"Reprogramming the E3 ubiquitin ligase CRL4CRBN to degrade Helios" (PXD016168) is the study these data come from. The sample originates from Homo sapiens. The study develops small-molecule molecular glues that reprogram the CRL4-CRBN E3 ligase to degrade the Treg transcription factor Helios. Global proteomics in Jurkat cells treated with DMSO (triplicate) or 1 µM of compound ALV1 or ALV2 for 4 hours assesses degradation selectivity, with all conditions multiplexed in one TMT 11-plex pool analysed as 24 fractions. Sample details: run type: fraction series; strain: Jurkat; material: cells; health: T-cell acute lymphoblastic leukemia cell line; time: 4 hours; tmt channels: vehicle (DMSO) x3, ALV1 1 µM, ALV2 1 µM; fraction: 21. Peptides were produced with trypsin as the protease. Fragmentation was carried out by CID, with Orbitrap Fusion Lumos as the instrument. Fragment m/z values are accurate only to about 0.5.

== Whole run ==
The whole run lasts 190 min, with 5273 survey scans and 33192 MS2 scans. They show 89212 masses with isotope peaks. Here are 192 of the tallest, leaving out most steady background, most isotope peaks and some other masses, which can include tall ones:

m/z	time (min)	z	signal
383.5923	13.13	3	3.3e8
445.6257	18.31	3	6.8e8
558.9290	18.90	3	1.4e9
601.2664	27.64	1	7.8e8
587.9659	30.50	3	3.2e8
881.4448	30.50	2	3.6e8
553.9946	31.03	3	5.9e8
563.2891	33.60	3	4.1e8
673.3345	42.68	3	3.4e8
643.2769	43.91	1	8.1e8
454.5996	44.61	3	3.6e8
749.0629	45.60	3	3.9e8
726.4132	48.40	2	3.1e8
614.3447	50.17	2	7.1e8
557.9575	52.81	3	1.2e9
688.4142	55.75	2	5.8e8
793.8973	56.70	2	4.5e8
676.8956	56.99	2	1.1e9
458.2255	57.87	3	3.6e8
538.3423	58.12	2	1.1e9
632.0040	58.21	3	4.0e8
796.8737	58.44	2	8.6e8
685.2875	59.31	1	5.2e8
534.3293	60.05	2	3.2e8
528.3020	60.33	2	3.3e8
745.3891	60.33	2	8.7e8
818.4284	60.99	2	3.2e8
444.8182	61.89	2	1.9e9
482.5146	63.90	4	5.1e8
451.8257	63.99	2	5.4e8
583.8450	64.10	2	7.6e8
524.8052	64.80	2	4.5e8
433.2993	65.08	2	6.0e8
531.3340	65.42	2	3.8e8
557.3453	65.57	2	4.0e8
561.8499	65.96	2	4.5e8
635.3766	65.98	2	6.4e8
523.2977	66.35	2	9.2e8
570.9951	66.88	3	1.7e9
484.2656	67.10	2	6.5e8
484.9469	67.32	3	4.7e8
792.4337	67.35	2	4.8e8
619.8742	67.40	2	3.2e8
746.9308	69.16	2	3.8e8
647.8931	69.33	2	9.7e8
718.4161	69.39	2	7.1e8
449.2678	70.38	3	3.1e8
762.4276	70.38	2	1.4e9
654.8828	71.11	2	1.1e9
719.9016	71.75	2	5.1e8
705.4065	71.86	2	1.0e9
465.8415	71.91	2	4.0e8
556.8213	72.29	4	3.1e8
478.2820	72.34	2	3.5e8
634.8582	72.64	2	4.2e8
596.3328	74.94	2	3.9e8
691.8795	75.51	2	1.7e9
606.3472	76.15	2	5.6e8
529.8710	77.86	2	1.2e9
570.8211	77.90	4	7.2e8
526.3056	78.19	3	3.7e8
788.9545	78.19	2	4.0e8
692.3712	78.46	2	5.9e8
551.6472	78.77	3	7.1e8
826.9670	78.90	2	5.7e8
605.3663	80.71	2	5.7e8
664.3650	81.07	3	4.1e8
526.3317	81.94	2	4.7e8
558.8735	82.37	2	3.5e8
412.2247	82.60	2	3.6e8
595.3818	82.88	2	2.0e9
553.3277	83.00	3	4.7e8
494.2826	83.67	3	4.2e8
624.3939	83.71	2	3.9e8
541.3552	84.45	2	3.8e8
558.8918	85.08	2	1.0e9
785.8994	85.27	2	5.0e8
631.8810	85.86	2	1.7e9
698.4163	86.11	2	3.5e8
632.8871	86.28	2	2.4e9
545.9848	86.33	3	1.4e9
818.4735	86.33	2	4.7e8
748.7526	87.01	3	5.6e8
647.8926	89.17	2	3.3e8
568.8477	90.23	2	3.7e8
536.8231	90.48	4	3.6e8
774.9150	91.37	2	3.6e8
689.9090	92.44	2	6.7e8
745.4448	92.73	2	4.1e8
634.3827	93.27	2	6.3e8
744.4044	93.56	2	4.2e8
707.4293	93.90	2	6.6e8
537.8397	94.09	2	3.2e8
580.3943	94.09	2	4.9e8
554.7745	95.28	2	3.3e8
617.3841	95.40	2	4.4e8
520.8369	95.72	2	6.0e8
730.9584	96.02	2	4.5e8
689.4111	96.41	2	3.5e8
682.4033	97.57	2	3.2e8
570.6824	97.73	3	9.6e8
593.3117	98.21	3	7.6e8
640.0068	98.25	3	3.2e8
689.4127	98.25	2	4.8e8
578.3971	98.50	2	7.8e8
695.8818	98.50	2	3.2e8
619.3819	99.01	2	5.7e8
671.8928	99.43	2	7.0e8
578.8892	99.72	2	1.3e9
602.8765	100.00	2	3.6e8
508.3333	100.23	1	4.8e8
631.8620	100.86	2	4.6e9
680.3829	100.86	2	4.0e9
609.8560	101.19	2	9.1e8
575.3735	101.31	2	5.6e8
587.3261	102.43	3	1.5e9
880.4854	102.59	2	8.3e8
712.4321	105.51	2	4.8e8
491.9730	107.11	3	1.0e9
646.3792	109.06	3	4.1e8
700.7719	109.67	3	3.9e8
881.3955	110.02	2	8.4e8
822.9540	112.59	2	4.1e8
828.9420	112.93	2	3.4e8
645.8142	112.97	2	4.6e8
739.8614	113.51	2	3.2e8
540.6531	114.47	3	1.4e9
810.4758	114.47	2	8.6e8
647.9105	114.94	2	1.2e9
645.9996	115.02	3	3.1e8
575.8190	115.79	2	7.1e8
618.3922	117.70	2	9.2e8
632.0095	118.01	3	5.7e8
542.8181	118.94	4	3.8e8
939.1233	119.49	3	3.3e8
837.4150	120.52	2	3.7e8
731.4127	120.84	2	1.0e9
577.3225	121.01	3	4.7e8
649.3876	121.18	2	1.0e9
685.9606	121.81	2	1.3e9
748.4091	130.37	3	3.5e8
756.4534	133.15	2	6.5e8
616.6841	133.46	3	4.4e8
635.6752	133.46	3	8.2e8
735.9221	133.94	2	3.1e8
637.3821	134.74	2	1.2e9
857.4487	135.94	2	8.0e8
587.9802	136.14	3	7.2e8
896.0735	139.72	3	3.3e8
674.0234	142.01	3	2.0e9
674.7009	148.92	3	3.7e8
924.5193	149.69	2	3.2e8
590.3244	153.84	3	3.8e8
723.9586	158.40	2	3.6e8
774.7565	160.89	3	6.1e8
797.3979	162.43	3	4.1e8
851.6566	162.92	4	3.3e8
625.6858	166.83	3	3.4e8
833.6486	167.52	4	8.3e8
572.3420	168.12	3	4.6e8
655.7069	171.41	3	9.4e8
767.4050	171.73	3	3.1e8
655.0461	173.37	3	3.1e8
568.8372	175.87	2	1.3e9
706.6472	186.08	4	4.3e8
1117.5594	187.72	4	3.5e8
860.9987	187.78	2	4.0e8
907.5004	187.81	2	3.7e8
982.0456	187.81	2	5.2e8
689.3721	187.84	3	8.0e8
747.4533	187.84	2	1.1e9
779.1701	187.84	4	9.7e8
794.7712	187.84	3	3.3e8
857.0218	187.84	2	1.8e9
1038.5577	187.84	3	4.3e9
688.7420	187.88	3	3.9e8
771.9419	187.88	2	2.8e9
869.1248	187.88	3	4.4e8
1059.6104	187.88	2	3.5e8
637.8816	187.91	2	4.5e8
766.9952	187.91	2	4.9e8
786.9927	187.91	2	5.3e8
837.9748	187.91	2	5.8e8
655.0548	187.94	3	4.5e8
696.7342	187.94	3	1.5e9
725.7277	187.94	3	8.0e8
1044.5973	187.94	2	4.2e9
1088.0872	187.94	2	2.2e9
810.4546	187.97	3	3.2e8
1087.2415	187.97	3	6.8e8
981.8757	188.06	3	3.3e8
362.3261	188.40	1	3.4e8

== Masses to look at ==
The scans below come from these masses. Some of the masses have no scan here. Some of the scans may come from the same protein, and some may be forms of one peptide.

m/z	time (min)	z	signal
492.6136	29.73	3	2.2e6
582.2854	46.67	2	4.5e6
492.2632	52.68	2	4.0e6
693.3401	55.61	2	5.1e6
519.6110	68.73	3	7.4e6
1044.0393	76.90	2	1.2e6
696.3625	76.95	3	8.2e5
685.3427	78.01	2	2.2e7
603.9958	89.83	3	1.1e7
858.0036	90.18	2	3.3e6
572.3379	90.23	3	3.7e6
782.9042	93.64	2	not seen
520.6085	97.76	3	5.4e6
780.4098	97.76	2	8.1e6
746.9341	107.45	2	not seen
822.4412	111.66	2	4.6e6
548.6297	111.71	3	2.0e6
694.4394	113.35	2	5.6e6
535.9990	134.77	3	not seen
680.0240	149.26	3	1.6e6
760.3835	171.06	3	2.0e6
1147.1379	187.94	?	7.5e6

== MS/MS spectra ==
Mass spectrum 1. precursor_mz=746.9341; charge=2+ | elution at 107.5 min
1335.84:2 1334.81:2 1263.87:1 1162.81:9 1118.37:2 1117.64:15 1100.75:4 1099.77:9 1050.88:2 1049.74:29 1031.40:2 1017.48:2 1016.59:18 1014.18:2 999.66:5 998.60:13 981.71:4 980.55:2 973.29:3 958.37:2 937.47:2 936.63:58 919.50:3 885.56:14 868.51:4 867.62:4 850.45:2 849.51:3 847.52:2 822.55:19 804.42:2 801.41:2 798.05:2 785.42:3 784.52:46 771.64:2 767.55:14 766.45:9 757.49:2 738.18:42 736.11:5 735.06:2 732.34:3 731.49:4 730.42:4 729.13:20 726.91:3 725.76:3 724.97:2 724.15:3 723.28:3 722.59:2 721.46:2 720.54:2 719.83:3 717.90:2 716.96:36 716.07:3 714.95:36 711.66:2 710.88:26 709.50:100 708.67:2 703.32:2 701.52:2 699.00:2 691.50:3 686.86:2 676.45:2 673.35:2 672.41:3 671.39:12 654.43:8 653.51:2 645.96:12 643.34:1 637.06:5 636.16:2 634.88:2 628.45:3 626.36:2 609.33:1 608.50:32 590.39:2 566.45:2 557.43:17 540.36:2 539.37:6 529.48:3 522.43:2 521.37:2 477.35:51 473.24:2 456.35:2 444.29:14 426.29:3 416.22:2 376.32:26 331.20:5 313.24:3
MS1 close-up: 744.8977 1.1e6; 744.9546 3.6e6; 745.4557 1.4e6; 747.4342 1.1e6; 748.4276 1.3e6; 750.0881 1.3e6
Top hit: TTQIINITMTK(tmt)
Assignment confidence: high, 99%
Not ruled out: -
Source protein: Nuclear mitotic apparatus protein 1 (NUMA1, Q14980)
Annotated peaks: b3-H2O = 313.24, b3 = 331.20, y1 = 376.32, a4 = 416.22, b4-H2O = 426.29, b4 = 444.29, y2 = 477.35, b5-H2O = 539.37, b5 = 557.43, y3 = 608.50, y3 13C = 609.33, y9 2+ = 645.96, b6-H2O = 653.51, b6-NH3 = 654.43, b6 = 671.39, b6 13C = 672.41, y4-H2O = 691.50, y4 = 709.50, precursor-H2O 2+ = 738.18, b7-H2O = 766.45, b7-NH3 = 767.55, b7 = 784.52, b7 13C = 785.42, y5 = 822.55, b8-H2O = 867.62, b8-NH3 = 868.51, b8 = 885.56, y6-NH3 = 919.50, y6 = 936.63, y6 13C = 937.47, b9-H2O = 998.60, b9 = 1016.59, b9 13C = 1017.48, y7 = 1049.74, y7 13C = 1050.88, b10-H2O = 1099.77, b10 = 1117.64, y8 = 1162.81

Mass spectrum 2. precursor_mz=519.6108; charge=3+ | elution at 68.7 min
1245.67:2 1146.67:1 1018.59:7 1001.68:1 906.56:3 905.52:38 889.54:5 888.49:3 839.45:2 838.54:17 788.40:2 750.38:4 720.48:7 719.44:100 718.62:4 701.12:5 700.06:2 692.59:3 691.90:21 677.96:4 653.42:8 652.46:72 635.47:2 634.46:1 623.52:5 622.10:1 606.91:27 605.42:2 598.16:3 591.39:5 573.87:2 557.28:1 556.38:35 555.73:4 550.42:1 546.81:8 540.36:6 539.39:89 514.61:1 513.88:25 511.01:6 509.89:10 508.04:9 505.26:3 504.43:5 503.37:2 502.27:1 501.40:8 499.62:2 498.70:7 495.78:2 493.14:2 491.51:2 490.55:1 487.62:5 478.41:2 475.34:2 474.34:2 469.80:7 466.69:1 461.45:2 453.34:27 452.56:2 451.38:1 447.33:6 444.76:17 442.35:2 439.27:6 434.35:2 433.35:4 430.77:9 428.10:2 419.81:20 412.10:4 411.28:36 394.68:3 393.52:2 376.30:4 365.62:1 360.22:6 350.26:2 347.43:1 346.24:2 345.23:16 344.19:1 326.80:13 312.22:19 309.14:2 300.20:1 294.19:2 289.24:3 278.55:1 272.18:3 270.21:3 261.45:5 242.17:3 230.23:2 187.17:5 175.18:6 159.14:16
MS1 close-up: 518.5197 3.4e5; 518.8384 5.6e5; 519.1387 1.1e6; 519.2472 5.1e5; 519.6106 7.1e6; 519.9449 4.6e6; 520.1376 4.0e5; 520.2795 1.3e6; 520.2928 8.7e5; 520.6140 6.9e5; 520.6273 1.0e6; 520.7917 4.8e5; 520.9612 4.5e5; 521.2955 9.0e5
Top hit: (tmt)-DPNYWIQVHR
Assignment confidence: high, 99%
Not ruled out: -
Source protein: Partitioning defective 3 homolog (PARD3, Q8TEW0)
Annotated peaks: imm. W = 159.14, y1 = 175.18, y4 2+ = 270.21, y2-H2O = 294.19, y2 = 312.22, y5 2+ = 326.80, b1 = 345.23, y3 = 411.28, y3 13C = 412.10, y6 2+ = 419.81, b5 2+ = 453.34, y7 2+ = 501.40, b6 2+ = 509.89, precursor-H2O 3+ = 513.88, y4 = 539.39, y4 13C = 540.36, b3 = 556.38, b3 13C = 557.28, y9 2+ = 606.91, b8 2+ = 623.52, y5-NH3 = 635.47, y5 = 652.46, y5 13C = 653.42, b9 2+ = 691.90, b4 = 719.44, b4 13C = 720.48, y6 = 838.54, y6 13C = 839.45, b5-NH3 = 888.49, b5 = 905.52, b5 13C = 906.56, b6 = 1018.59, b7 = 1146.67, b8 = 1245.67

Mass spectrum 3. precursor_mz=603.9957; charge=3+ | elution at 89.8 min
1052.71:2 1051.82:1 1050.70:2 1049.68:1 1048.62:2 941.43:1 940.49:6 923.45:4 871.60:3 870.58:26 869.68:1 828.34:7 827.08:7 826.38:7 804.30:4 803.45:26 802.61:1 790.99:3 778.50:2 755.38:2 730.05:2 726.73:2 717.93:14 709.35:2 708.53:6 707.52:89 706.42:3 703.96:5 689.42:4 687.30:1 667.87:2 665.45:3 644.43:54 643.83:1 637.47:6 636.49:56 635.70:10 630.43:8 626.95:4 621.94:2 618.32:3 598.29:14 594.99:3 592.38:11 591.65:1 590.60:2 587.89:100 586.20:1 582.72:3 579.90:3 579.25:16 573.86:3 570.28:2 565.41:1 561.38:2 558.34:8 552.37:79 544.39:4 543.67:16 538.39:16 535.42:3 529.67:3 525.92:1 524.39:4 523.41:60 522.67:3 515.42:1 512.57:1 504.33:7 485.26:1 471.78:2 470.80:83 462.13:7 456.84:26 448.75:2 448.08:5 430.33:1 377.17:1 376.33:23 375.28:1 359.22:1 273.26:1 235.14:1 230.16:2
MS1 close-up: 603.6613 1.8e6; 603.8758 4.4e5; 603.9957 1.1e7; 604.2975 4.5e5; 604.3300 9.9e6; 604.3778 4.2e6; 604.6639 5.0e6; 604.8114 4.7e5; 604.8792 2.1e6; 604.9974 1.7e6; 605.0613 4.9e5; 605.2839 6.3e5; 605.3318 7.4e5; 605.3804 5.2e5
Top hit: (tmt)-QAEMNHYALFK(tmt)
Assignment confidence: high, 99%
Not ruled out: -
Source protein: Protein Njmu-R1 (C17orf75, Q9HAS0)
Annotated peaks: y1 = 376.33, y1 13C = 377.17, b6 2+ = 470.80, y6 2+ = 504.33, y2 = 523.41, y2 13C = 524.39, b7-H2O 2+ or b7-NH3 2+ = 543.67, b7 2+ = 552.37, b3 = 558.34, b8-H2O 2+ or b8-NH3 2+ = 579.25, b8 2+ = 587.89, precursor-H2O 3+ = 598.29, y8 2+ = 626.95, b9-H2O 2+ or b9-NH3 2+ = 635.70, y3 = 636.49, y3 13C = 637.47, b9 2+ = 644.43, b4 = 689.42, y4 = 707.52, y4 13C = 708.53, b10 2+ or y10-H2O 2+ = 717.93, b5 = 803.45, b5 13C = 804.30, y5 = 870.58, y5 13C = 871.60, b6-NH3 = 923.45, b6 = 940.49, b6 13C = 941.43

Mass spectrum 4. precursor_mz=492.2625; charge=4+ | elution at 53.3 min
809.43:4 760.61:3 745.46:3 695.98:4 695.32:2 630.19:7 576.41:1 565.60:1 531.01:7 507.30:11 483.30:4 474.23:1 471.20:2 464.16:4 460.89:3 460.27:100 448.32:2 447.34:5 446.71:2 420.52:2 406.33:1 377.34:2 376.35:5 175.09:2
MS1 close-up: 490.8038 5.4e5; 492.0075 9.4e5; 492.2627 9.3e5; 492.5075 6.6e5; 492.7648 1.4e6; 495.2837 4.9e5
Top hit: no peptide assigned

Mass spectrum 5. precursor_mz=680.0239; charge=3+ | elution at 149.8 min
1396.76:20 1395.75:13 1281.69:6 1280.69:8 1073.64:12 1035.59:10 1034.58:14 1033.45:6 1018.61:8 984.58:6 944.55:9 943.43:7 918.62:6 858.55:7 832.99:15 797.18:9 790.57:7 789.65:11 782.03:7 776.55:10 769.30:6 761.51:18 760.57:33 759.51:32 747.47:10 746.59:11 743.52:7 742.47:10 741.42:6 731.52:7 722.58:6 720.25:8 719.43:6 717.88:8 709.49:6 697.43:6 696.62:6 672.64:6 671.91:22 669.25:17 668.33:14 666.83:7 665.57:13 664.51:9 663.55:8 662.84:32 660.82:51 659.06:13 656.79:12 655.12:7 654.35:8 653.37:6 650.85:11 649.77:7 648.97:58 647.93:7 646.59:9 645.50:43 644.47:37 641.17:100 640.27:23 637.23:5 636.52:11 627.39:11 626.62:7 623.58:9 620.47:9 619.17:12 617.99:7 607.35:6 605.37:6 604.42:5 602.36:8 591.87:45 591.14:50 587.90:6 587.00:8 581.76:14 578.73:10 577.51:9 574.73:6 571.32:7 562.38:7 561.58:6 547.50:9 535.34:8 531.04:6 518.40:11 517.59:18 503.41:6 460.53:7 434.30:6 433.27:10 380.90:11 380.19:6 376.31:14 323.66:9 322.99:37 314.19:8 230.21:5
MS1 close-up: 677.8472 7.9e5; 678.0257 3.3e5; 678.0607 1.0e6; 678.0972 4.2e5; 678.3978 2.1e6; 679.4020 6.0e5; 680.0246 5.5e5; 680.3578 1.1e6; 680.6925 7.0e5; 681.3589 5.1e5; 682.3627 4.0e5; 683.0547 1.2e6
Top hit: (tmt)-AM(ox)IEVEDFVDPNGK(tmt)
Assignment confidence: fairly high, 90%
Not ruled out: -
Source protein: Golgi-specific brefeldin A-resistance guanine nucleotide exchange factor 1 (GBF1, Q92538)
Annotated peaks: y4 2+ = 322.99, y1 = 376.31, y2 = 433.27, y7 2+ = 503.41, b7 2+ = 517.59, y3 = 547.50, b8 2+ = 591.14, y4-NH3 = 627.39, b9 2+ = 640.27, y4 = 644.47, y5-H2O = 741.42, y5-NH3 = 742.47, b11 2+ = 746.59, y5 = 759.51, b5 = 789.65, b5 13C = 790.57, y6 = 858.55, b6 = 918.62, b7 = 1033.45

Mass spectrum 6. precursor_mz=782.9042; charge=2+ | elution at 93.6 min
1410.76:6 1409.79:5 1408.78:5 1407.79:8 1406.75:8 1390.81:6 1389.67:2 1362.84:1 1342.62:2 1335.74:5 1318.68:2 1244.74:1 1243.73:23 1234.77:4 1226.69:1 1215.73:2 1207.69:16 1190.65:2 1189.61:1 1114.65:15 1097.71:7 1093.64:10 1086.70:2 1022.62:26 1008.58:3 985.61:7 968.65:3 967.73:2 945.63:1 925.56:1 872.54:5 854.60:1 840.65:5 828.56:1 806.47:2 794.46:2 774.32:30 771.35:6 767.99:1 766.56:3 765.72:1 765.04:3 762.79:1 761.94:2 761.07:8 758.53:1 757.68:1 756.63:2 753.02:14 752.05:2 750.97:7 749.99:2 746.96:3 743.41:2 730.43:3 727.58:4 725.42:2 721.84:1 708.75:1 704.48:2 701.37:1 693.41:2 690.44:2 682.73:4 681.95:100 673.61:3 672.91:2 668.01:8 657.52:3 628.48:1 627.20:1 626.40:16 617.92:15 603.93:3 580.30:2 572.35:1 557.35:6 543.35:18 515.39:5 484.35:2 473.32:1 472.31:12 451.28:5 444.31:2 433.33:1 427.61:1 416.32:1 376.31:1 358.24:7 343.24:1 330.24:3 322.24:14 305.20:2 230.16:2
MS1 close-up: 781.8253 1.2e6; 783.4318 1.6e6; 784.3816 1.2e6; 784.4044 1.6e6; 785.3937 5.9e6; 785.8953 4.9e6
Top hit: (tmt)-QNAPMTLEEFR
Assignment confidence: high, 99%
Not ruled out: -
Source protein: Golgi-specific brefeldin A-resistance guanine nucleotide exchange factor 1 (GBF1, Q92538)
Annotated peaks: y2 = 322.24, a1 = 330.24, b1 = 358.24, y3 = 451.28, b2 = 472.31, b2 13C = 473.32, a3 = 515.39, b3 = 543.35, y5 = 693.41, b5 = 771.35, b6 = 872.54, b7-NH3 = 968.65, b7 = 985.61, y8 = 1022.62, y9 = 1093.64, b8-NH3 = 1097.71, b8 = 1114.65, y10-NH3 = 1190.65, y10 = 1207.69, b9 = 1243.73, b9 13C = 1244.74, b10 = 1390.81

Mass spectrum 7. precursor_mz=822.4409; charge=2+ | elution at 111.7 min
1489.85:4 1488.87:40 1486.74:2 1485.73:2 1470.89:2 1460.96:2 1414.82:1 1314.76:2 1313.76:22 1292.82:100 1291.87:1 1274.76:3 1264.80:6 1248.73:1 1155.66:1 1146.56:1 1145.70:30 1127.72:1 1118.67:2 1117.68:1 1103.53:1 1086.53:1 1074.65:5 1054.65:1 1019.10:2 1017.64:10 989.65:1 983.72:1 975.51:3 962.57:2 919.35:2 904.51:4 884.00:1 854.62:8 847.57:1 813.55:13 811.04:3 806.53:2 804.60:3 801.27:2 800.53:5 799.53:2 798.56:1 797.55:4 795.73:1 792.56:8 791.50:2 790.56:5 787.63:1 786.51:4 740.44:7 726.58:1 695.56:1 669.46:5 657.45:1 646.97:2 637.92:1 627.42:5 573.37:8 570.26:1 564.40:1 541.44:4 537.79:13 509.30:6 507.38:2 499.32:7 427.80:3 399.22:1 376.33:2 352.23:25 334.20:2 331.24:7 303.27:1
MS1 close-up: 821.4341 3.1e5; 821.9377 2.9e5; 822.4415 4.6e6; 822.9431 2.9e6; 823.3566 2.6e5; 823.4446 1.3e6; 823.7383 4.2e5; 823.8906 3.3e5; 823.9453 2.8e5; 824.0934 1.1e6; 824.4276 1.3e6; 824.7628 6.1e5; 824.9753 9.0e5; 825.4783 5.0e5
Top hit: (tmt)-TPIQAGGYGAFPVH
Assignment confidence: high, 99%
Not ruled out: -
Source protein: Serine/threonine-protein kinase B-raf (BRAF, P15056)
Annotated peaks: b1 = 331.24, y3 = 352.23, y4 = 499.32, b3 = 541.44, y6 = 627.42, b4 = 669.46, b5 = 740.44, y7 = 790.56, y7 13C = 791.50, b6 = 797.55, b6 13C = 798.56, precursor-H2O 2+ = 813.55, b7 = 854.62, y9 = 904.51, y10 = 975.51, b8 = 1017.64, b9 = 1074.65, b10 = 1145.70, b10 13C = 1146.56, a11 = 1264.80, b11-H2O = 1274.76, b11 = 1292.82, y13 = 1313.76, y13 13C = 1314.76, b13 = 1488.87, b13 13C = 1489.85

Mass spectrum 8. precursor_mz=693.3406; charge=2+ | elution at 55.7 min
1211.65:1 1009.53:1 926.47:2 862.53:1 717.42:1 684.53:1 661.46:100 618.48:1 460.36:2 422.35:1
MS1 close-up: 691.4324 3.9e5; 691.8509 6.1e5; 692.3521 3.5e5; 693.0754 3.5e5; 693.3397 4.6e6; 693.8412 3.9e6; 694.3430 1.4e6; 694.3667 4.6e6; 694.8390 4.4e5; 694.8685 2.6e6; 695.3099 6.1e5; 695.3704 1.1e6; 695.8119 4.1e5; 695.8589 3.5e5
Top hit: (tmt)-M(ox)YEQEWVR
Assignment confidence: fairly high, 90%
Not ruled out: -
Source protein: Coagulation factor V (F5, P12259)
Annotated peaks: y3 = 460.36, y5 = 717.42, b5 = 926.47, y7 = 1009.53, b7 = 1211.65

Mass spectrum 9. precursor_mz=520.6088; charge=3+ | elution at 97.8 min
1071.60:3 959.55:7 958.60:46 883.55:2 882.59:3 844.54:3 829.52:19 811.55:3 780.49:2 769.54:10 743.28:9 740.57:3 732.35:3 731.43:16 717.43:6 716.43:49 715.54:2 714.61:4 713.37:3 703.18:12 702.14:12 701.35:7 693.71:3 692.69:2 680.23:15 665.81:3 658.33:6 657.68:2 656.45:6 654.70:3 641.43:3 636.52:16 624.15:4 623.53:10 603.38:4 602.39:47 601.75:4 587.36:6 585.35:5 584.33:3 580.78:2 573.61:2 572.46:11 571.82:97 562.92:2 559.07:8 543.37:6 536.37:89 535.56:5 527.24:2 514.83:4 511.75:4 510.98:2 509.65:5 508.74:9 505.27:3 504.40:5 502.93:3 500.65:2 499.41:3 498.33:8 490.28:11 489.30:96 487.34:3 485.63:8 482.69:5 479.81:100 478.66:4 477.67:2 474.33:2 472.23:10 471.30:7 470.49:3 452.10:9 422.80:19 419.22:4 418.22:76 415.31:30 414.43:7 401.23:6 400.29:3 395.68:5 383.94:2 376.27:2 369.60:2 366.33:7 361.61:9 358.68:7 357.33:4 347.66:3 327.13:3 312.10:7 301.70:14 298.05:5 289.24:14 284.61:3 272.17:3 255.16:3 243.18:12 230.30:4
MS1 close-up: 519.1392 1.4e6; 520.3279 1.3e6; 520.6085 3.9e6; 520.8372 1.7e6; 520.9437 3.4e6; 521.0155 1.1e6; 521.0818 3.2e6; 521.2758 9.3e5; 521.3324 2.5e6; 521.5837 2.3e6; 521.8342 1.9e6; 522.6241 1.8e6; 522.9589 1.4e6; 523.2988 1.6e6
Top hit: (tmt)-DELELELAENR
Assignment confidence: high, 99%
Not ruled out: -
Source protein: Nuclear mitotic apparatus protein 1 (NUMA1, Q14980)
Annotated peaks: y2 = 289.24, y5 2+ = 301.70, y3-H2O = 400.29, b5 2+ = 415.31, y3 = 418.22, y3 13C = 419.22, y7 2+ = 422.80, y4-NH3 = 472.23, b2 = 474.33, b6 2+ = 479.81, y8 2+ = 487.34, y4 = 489.30, y4 13C = 490.28, b7 2+ = 536.37, b8 2+ = 571.82, b3 = 587.36, y5 = 602.39, y5 13C = 603.38, b9 2+ = 636.52, b4 = 716.43, b4 13C = 717.43, y6 = 731.43, y6 13C = 732.35, b5 = 829.52, y7 = 844.54, b6 = 958.60, b6 13C = 959.55, b7 = 1071.60

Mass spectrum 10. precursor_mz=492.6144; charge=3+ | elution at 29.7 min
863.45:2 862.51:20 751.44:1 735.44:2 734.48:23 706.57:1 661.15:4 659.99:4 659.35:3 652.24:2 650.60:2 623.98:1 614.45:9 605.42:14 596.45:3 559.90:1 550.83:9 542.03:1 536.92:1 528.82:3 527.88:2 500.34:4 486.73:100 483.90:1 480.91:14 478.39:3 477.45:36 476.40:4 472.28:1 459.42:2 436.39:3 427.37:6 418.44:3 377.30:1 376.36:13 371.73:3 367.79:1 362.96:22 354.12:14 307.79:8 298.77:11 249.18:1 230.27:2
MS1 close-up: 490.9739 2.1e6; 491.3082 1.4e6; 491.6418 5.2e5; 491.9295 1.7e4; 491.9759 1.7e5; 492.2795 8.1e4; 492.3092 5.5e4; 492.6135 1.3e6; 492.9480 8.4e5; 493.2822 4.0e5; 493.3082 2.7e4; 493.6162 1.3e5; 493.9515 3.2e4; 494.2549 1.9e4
Top hit: (tmt)-FVEEQHTK(tmt)
Assignment confidence: high, 99%
Not ruled out: -
Source protein: Synapse-associated protein 1 (SYAP1, Q96A49)
Annotated peaks: y3 2+ = 307.79, y4-H2O 2+ = 362.96, y4 2+ = 371.73, y1 = 376.36, y5-H2O 2+ = 427.37, y5 2+ = 436.39, y2-H2O = 459.42, b2 = 476.40, y2 = 477.45, y2 13C = 478.39, precursor-H2O 3+ = 486.73, b6 2+ = 500.34, y3-H2O = 596.45, b3 = 605.42, y3 = 614.45, b4 = 734.48, b4 13C = 735.44, b5 = 862.51, b5 13C = 863.45

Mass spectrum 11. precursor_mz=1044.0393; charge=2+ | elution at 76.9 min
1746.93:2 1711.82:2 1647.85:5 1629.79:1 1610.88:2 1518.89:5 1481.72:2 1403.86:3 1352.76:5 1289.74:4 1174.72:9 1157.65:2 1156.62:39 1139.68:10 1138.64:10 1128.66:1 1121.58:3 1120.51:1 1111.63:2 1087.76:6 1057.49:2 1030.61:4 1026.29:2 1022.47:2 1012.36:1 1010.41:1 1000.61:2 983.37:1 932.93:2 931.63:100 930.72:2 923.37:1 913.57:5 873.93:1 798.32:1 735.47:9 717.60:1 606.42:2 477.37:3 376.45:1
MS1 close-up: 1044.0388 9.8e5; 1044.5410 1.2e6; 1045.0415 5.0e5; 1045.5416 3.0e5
Top hit: GALVVEDNDSGVPVEETK(tmt)
Assignment confidence: high, 99%
Not ruled out: -
Source protein: Pseudouridylate synthase 7 homolog (PUS7, Q96PZ0)
Annotated peaks: y2 = 477.37, y3 = 606.42, y4 = 735.47, y6 = 931.63, b10 = 1000.61, y7 = 1030.61, b11 = 1057.49, y8 = 1087.76, b12-H2O = 1138.64, b12 = 1156.62, y9 = 1174.72, y10 = 1289.74, b14 = 1352.76, y11 = 1403.86, y12 = 1518.89, b16 = 1610.88, y13 = 1647.85

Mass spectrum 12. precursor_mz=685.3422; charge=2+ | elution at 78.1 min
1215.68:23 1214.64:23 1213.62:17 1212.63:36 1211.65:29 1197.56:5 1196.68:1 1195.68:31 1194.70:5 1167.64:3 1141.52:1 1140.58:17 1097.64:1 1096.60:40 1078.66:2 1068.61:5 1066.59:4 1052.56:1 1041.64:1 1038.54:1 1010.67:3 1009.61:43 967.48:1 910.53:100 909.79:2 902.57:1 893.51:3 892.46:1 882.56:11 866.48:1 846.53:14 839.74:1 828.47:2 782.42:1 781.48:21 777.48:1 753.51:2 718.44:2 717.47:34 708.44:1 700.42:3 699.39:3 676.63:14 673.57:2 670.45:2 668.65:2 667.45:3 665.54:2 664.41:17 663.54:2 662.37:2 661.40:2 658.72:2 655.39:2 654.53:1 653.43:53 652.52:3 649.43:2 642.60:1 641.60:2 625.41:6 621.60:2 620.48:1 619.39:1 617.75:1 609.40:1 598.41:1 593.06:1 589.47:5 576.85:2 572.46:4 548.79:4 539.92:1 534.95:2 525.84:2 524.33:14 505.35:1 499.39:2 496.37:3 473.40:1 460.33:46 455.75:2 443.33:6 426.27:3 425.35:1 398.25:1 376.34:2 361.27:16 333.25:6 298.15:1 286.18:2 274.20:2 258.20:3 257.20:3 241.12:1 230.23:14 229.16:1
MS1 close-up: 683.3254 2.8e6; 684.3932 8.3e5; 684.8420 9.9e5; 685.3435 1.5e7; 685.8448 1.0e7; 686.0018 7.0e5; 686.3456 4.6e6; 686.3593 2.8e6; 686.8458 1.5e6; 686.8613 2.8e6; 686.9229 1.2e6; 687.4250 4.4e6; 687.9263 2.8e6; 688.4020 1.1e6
Relative to scan 8, this peptide measures about 16.00 Da lighter. The peaks in common include that scan's y3, y5 and y7. Shifted by that mass: scan 8's b5 to 910.53, b7 to 1195.68.
Top hit: (tmt)-MYEQEWVR
Assignment confidence: high, 99%
Not ruled out: -
Source protein: Coagulation factor V (F5, P12259)
Annotated peaks: y2-NH3 = 257.20, a1 = 333.25, b1 = 361.27, y3-NH3 = 443.33, y3 = 460.33, a2 = 496.37, b2 = 524.33, y4-NH3 = 572.46, y4 = 589.47, a3 = 625.41, b3 = 653.43, b3 13C = 654.53, precursor-H2O 2+ = 676.63, y5-H2O = 699.39, y5-NH3 = 700.42, y5 = 717.47, y5 13C = 718.44, a4 = 753.51, b4 = 781.48, b4 13C = 782.42, y6 = 846.53, a5 = 882.56, b5-NH3 = 893.51, b5 = 910.53, y7 = 1009.61, y7 13C = 1010.67, a6 = 1068.61, b6-H2O = 1078.66, b6 = 1096.60, b6 13C = 1097.64, a7 = 1167.64, b7 = 1195.68, b7 13C = 1196.68

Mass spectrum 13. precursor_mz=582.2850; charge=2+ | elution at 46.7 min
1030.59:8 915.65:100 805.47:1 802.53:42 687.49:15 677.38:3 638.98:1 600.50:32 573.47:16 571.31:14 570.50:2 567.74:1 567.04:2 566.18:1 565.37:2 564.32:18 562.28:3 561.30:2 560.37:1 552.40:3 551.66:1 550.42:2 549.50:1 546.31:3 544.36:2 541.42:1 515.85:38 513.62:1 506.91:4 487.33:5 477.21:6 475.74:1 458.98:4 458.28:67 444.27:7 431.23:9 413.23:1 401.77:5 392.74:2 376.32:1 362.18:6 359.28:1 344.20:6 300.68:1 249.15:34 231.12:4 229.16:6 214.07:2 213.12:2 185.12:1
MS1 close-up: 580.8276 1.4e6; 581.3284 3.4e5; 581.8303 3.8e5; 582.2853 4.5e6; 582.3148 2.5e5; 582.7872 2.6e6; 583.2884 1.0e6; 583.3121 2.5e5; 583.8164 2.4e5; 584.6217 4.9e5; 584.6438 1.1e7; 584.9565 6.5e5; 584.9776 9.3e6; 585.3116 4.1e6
Top hit: (tmt)-EQISDIDD
Assignment confidence: high, 99%
Not ruled out: -
Source protein: Activated RNA polymerase II transcriptional coactivator p15 (SUB1, P53999)
Annotated peaks: y2-H2O = 231.12, y2 = 249.15, y3-H2O = 344.20, y3 = 362.18, y4 = 477.21, b2 = 487.33, y5-H2O = 546.31, y5 = 564.32, y5 13C = 565.37, precursor-H2O 2+ = 573.47, b3 = 600.50, y6 = 677.38, b4 = 687.49, b5 = 802.53, b6 = 915.65, b7 = 1030.59

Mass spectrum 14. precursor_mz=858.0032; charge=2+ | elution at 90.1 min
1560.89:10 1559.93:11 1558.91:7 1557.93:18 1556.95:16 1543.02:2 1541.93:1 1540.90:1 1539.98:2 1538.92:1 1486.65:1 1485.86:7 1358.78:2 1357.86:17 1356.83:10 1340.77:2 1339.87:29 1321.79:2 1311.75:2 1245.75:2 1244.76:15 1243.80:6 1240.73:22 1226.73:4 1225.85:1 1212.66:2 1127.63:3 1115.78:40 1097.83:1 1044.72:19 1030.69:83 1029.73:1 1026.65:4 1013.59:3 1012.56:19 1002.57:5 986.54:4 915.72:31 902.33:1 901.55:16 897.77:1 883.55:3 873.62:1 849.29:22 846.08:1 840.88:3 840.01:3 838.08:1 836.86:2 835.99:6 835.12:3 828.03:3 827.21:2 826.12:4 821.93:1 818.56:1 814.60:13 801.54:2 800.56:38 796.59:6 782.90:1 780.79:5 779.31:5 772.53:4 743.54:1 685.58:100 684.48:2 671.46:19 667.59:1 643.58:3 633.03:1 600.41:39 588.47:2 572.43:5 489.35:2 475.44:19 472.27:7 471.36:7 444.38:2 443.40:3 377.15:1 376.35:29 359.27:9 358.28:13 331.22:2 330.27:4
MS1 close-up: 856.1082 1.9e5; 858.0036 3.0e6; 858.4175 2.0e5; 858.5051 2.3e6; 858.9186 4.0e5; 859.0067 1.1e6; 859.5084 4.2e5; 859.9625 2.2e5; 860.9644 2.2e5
Top hit: (tmt)-Q(deam)LQAETEPIVK(tmt)
Assignment confidence: fairly high, 95%
Not ruled out: -
Source protein: Eukaryotic translation initiation factor 3 subunit E (EIF3E, P60228)
Annotated peaks: y1-H2O = 358.28, b1 = 359.27, y1 = 376.35, y2 = 475.44, a3 = 572.43, y3 = 588.47, b3 = 600.41, a4 = 643.58, b4 = 671.46, y4 = 685.58, a5 = 772.53, y5-H2O = 796.59, b5 = 800.56, b5 13C = 801.54, y5 = 814.60, precursor-H2O 2+ = 849.29, b6-H2O = 883.55, b6 = 901.55, y6 = 915.72, a7 = 1002.57, b7-H2O = 1012.56, y7-H2O = 1026.65, b7 = 1030.69, y7 = 1044.72, y8 = 1115.78, b8 = 1127.63, a9 = 1212.66, y9-NH3 = 1226.73, b9 = 1240.73, y9 = 1243.80, b10-H2O = 1321.79, b10 or y10-NH3 = 1339.87, y10 = 1356.83

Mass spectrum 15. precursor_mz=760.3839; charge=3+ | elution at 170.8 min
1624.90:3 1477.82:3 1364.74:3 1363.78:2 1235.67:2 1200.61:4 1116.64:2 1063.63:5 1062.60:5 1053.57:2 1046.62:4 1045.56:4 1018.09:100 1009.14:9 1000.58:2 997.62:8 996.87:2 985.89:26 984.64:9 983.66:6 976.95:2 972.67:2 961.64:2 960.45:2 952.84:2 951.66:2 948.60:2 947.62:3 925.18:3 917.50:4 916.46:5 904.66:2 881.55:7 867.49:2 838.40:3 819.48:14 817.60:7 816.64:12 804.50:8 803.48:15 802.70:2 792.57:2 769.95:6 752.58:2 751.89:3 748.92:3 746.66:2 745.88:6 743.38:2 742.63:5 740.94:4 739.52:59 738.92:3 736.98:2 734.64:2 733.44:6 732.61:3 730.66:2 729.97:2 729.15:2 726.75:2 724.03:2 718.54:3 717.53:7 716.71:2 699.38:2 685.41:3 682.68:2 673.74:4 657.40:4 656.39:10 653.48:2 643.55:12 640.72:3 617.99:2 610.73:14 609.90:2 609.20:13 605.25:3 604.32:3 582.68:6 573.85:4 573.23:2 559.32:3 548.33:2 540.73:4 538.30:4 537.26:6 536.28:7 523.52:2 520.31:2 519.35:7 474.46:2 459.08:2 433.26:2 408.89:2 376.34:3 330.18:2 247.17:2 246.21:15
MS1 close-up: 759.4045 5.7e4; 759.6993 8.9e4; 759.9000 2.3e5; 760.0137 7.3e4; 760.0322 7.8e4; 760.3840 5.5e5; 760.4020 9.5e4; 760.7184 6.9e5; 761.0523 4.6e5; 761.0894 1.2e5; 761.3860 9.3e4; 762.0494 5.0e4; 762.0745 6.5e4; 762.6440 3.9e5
Top hit: (tmt)-NM(ox)LLVMDTAEIFHSADAR
Assignment confidence: high, 99%
Not ruled out: -
Source protein: Golgi-specific brefeldin A-resistance guanine nucleotide exchange factor 1 (GBF1, Q92538)
Annotated peaks: y2 = 246.21, y5 = 519.35, y5 13C = 520.31, b9-H2O 2+ or y11 2+ = 609.20, y6 = 656.39, y6 13C = 657.40, b4 = 717.53, b4 13C = 718.54, y13 2+ = 732.61, y7 = 803.48, y7 13C = 804.50, b5 = 816.64, b5 13C = 817.60, y15 2+ = 838.40, y8 = 916.46, b6 = 947.62, b6 13C = 948.60, b7 = 1062.60, b7 13C = 1063.63, y10 = 1116.64, y11-NH3 = 1200.61, b10 = 1363.78

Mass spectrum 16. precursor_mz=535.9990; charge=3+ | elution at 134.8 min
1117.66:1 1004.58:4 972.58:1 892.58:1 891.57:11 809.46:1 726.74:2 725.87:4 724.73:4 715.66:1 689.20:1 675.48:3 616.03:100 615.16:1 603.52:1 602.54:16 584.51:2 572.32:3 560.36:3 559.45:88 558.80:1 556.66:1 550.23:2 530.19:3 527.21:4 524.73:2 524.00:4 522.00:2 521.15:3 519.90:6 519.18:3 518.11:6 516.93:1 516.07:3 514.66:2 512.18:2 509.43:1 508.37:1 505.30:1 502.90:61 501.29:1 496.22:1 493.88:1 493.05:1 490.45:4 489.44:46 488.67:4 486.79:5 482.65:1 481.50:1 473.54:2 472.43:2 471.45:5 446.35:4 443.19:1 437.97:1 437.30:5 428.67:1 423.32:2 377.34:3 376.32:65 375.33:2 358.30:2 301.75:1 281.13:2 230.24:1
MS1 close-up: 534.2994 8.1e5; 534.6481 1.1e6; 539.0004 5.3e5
Top hit: (tmt)-STTGVSEILLK(tmt)
Assignment confidence: high, 99%
Not ruled out: -
Source protein: Protein fem-1 homolog B (FEM1B, Q9UK73)
Annotated peaks: y1 = 376.32, y1 13C = 377.34, b7-H2O 2+ = 437.30, b7 2+ = 446.35, y2-H2O = 471.45, y2-H2O 13C = 472.43, y2 = 489.44, y2 13C = 490.45, b8 2+ = 502.90, y7 2+ = 516.07, b9 2+ = 559.45, y3-H2O = 584.51, y3 = 602.54, y3 13C = 603.52, b10 2+ = 616.03, b5 = 675.48, b7 = 891.57, b7 13C = 892.58, b8 = 1004.58

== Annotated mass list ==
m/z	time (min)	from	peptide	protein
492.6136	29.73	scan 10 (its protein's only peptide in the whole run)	(tmt)-FVEEQHTK(tmt)	SYAP1 (rests on one peptide)
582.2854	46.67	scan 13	(tmt)-EQISDIDD	SUB1
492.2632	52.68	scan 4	not assigned	-
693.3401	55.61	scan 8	(tmt)-M(ox)YEQEWVR	F5
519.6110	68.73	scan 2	(tmt)-DPNYWIQVHR	PARD3
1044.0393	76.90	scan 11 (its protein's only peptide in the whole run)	GALVVEDNDSGVPVEETK(tmt)	PUS7 (rests on one peptide)
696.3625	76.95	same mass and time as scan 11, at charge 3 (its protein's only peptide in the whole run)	GALVVEDNDSGVPVEETK(tmt)	PUS7 (rests on one peptide)
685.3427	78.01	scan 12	(tmt)-MYEQEWVR	F5
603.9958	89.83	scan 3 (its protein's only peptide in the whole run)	(tmt)-QAEMNHYALFK(tmt)	C17orf75 (rests on one peptide)
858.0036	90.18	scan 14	(tmt)-Q(deam)LQAETEPIVK(tmt)	EIF3E
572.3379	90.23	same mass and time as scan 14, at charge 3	(tmt)-Q(deam)LQAETEPIVK(tmt)	EIF3E
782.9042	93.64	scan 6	(tmt)-QNAPMTLEEFR	GBF1
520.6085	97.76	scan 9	(tmt)-DELELELAENR	NUMA1
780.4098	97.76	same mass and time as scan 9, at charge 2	(tmt)-DELELELAENR	NUMA1
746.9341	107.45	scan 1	TTQIINITMTK(tmt)	NUMA1
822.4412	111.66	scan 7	(tmt)-TPIQAGGYGAFPVH	BRAF
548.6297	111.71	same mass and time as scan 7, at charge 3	(tmt)-TPIQAGGYGAFPVH	BRAF
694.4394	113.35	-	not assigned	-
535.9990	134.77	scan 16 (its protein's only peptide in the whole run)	(tmt)-STTGVSEILLK(tmt)	FEM1B (rests on one peptide)
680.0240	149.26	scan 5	(tmt)-AM(ox)IEVEDFVDPNGK(tmt)	GBF1
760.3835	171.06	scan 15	(tmt)-NM(ox)LLVMDTAEIFHSADAR	GBF1
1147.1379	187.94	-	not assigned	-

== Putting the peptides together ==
- Scans 1 and 9: 2 peptides of Nuclear mitotic apparatus protein 1 (NUMA1, Q14980). These scans cover residues 231-241 and 1811-1821 of its 2115 residues.
- Scans 5, 6 and 15: 3 peptides of Golgi-specific brefeldin A-resistance guanine nucleotide exchange factor 1 (GBF1, Q92538). These scans cover residues 846-856, 1047-1060 and 1674-1691 of its 1860 residues.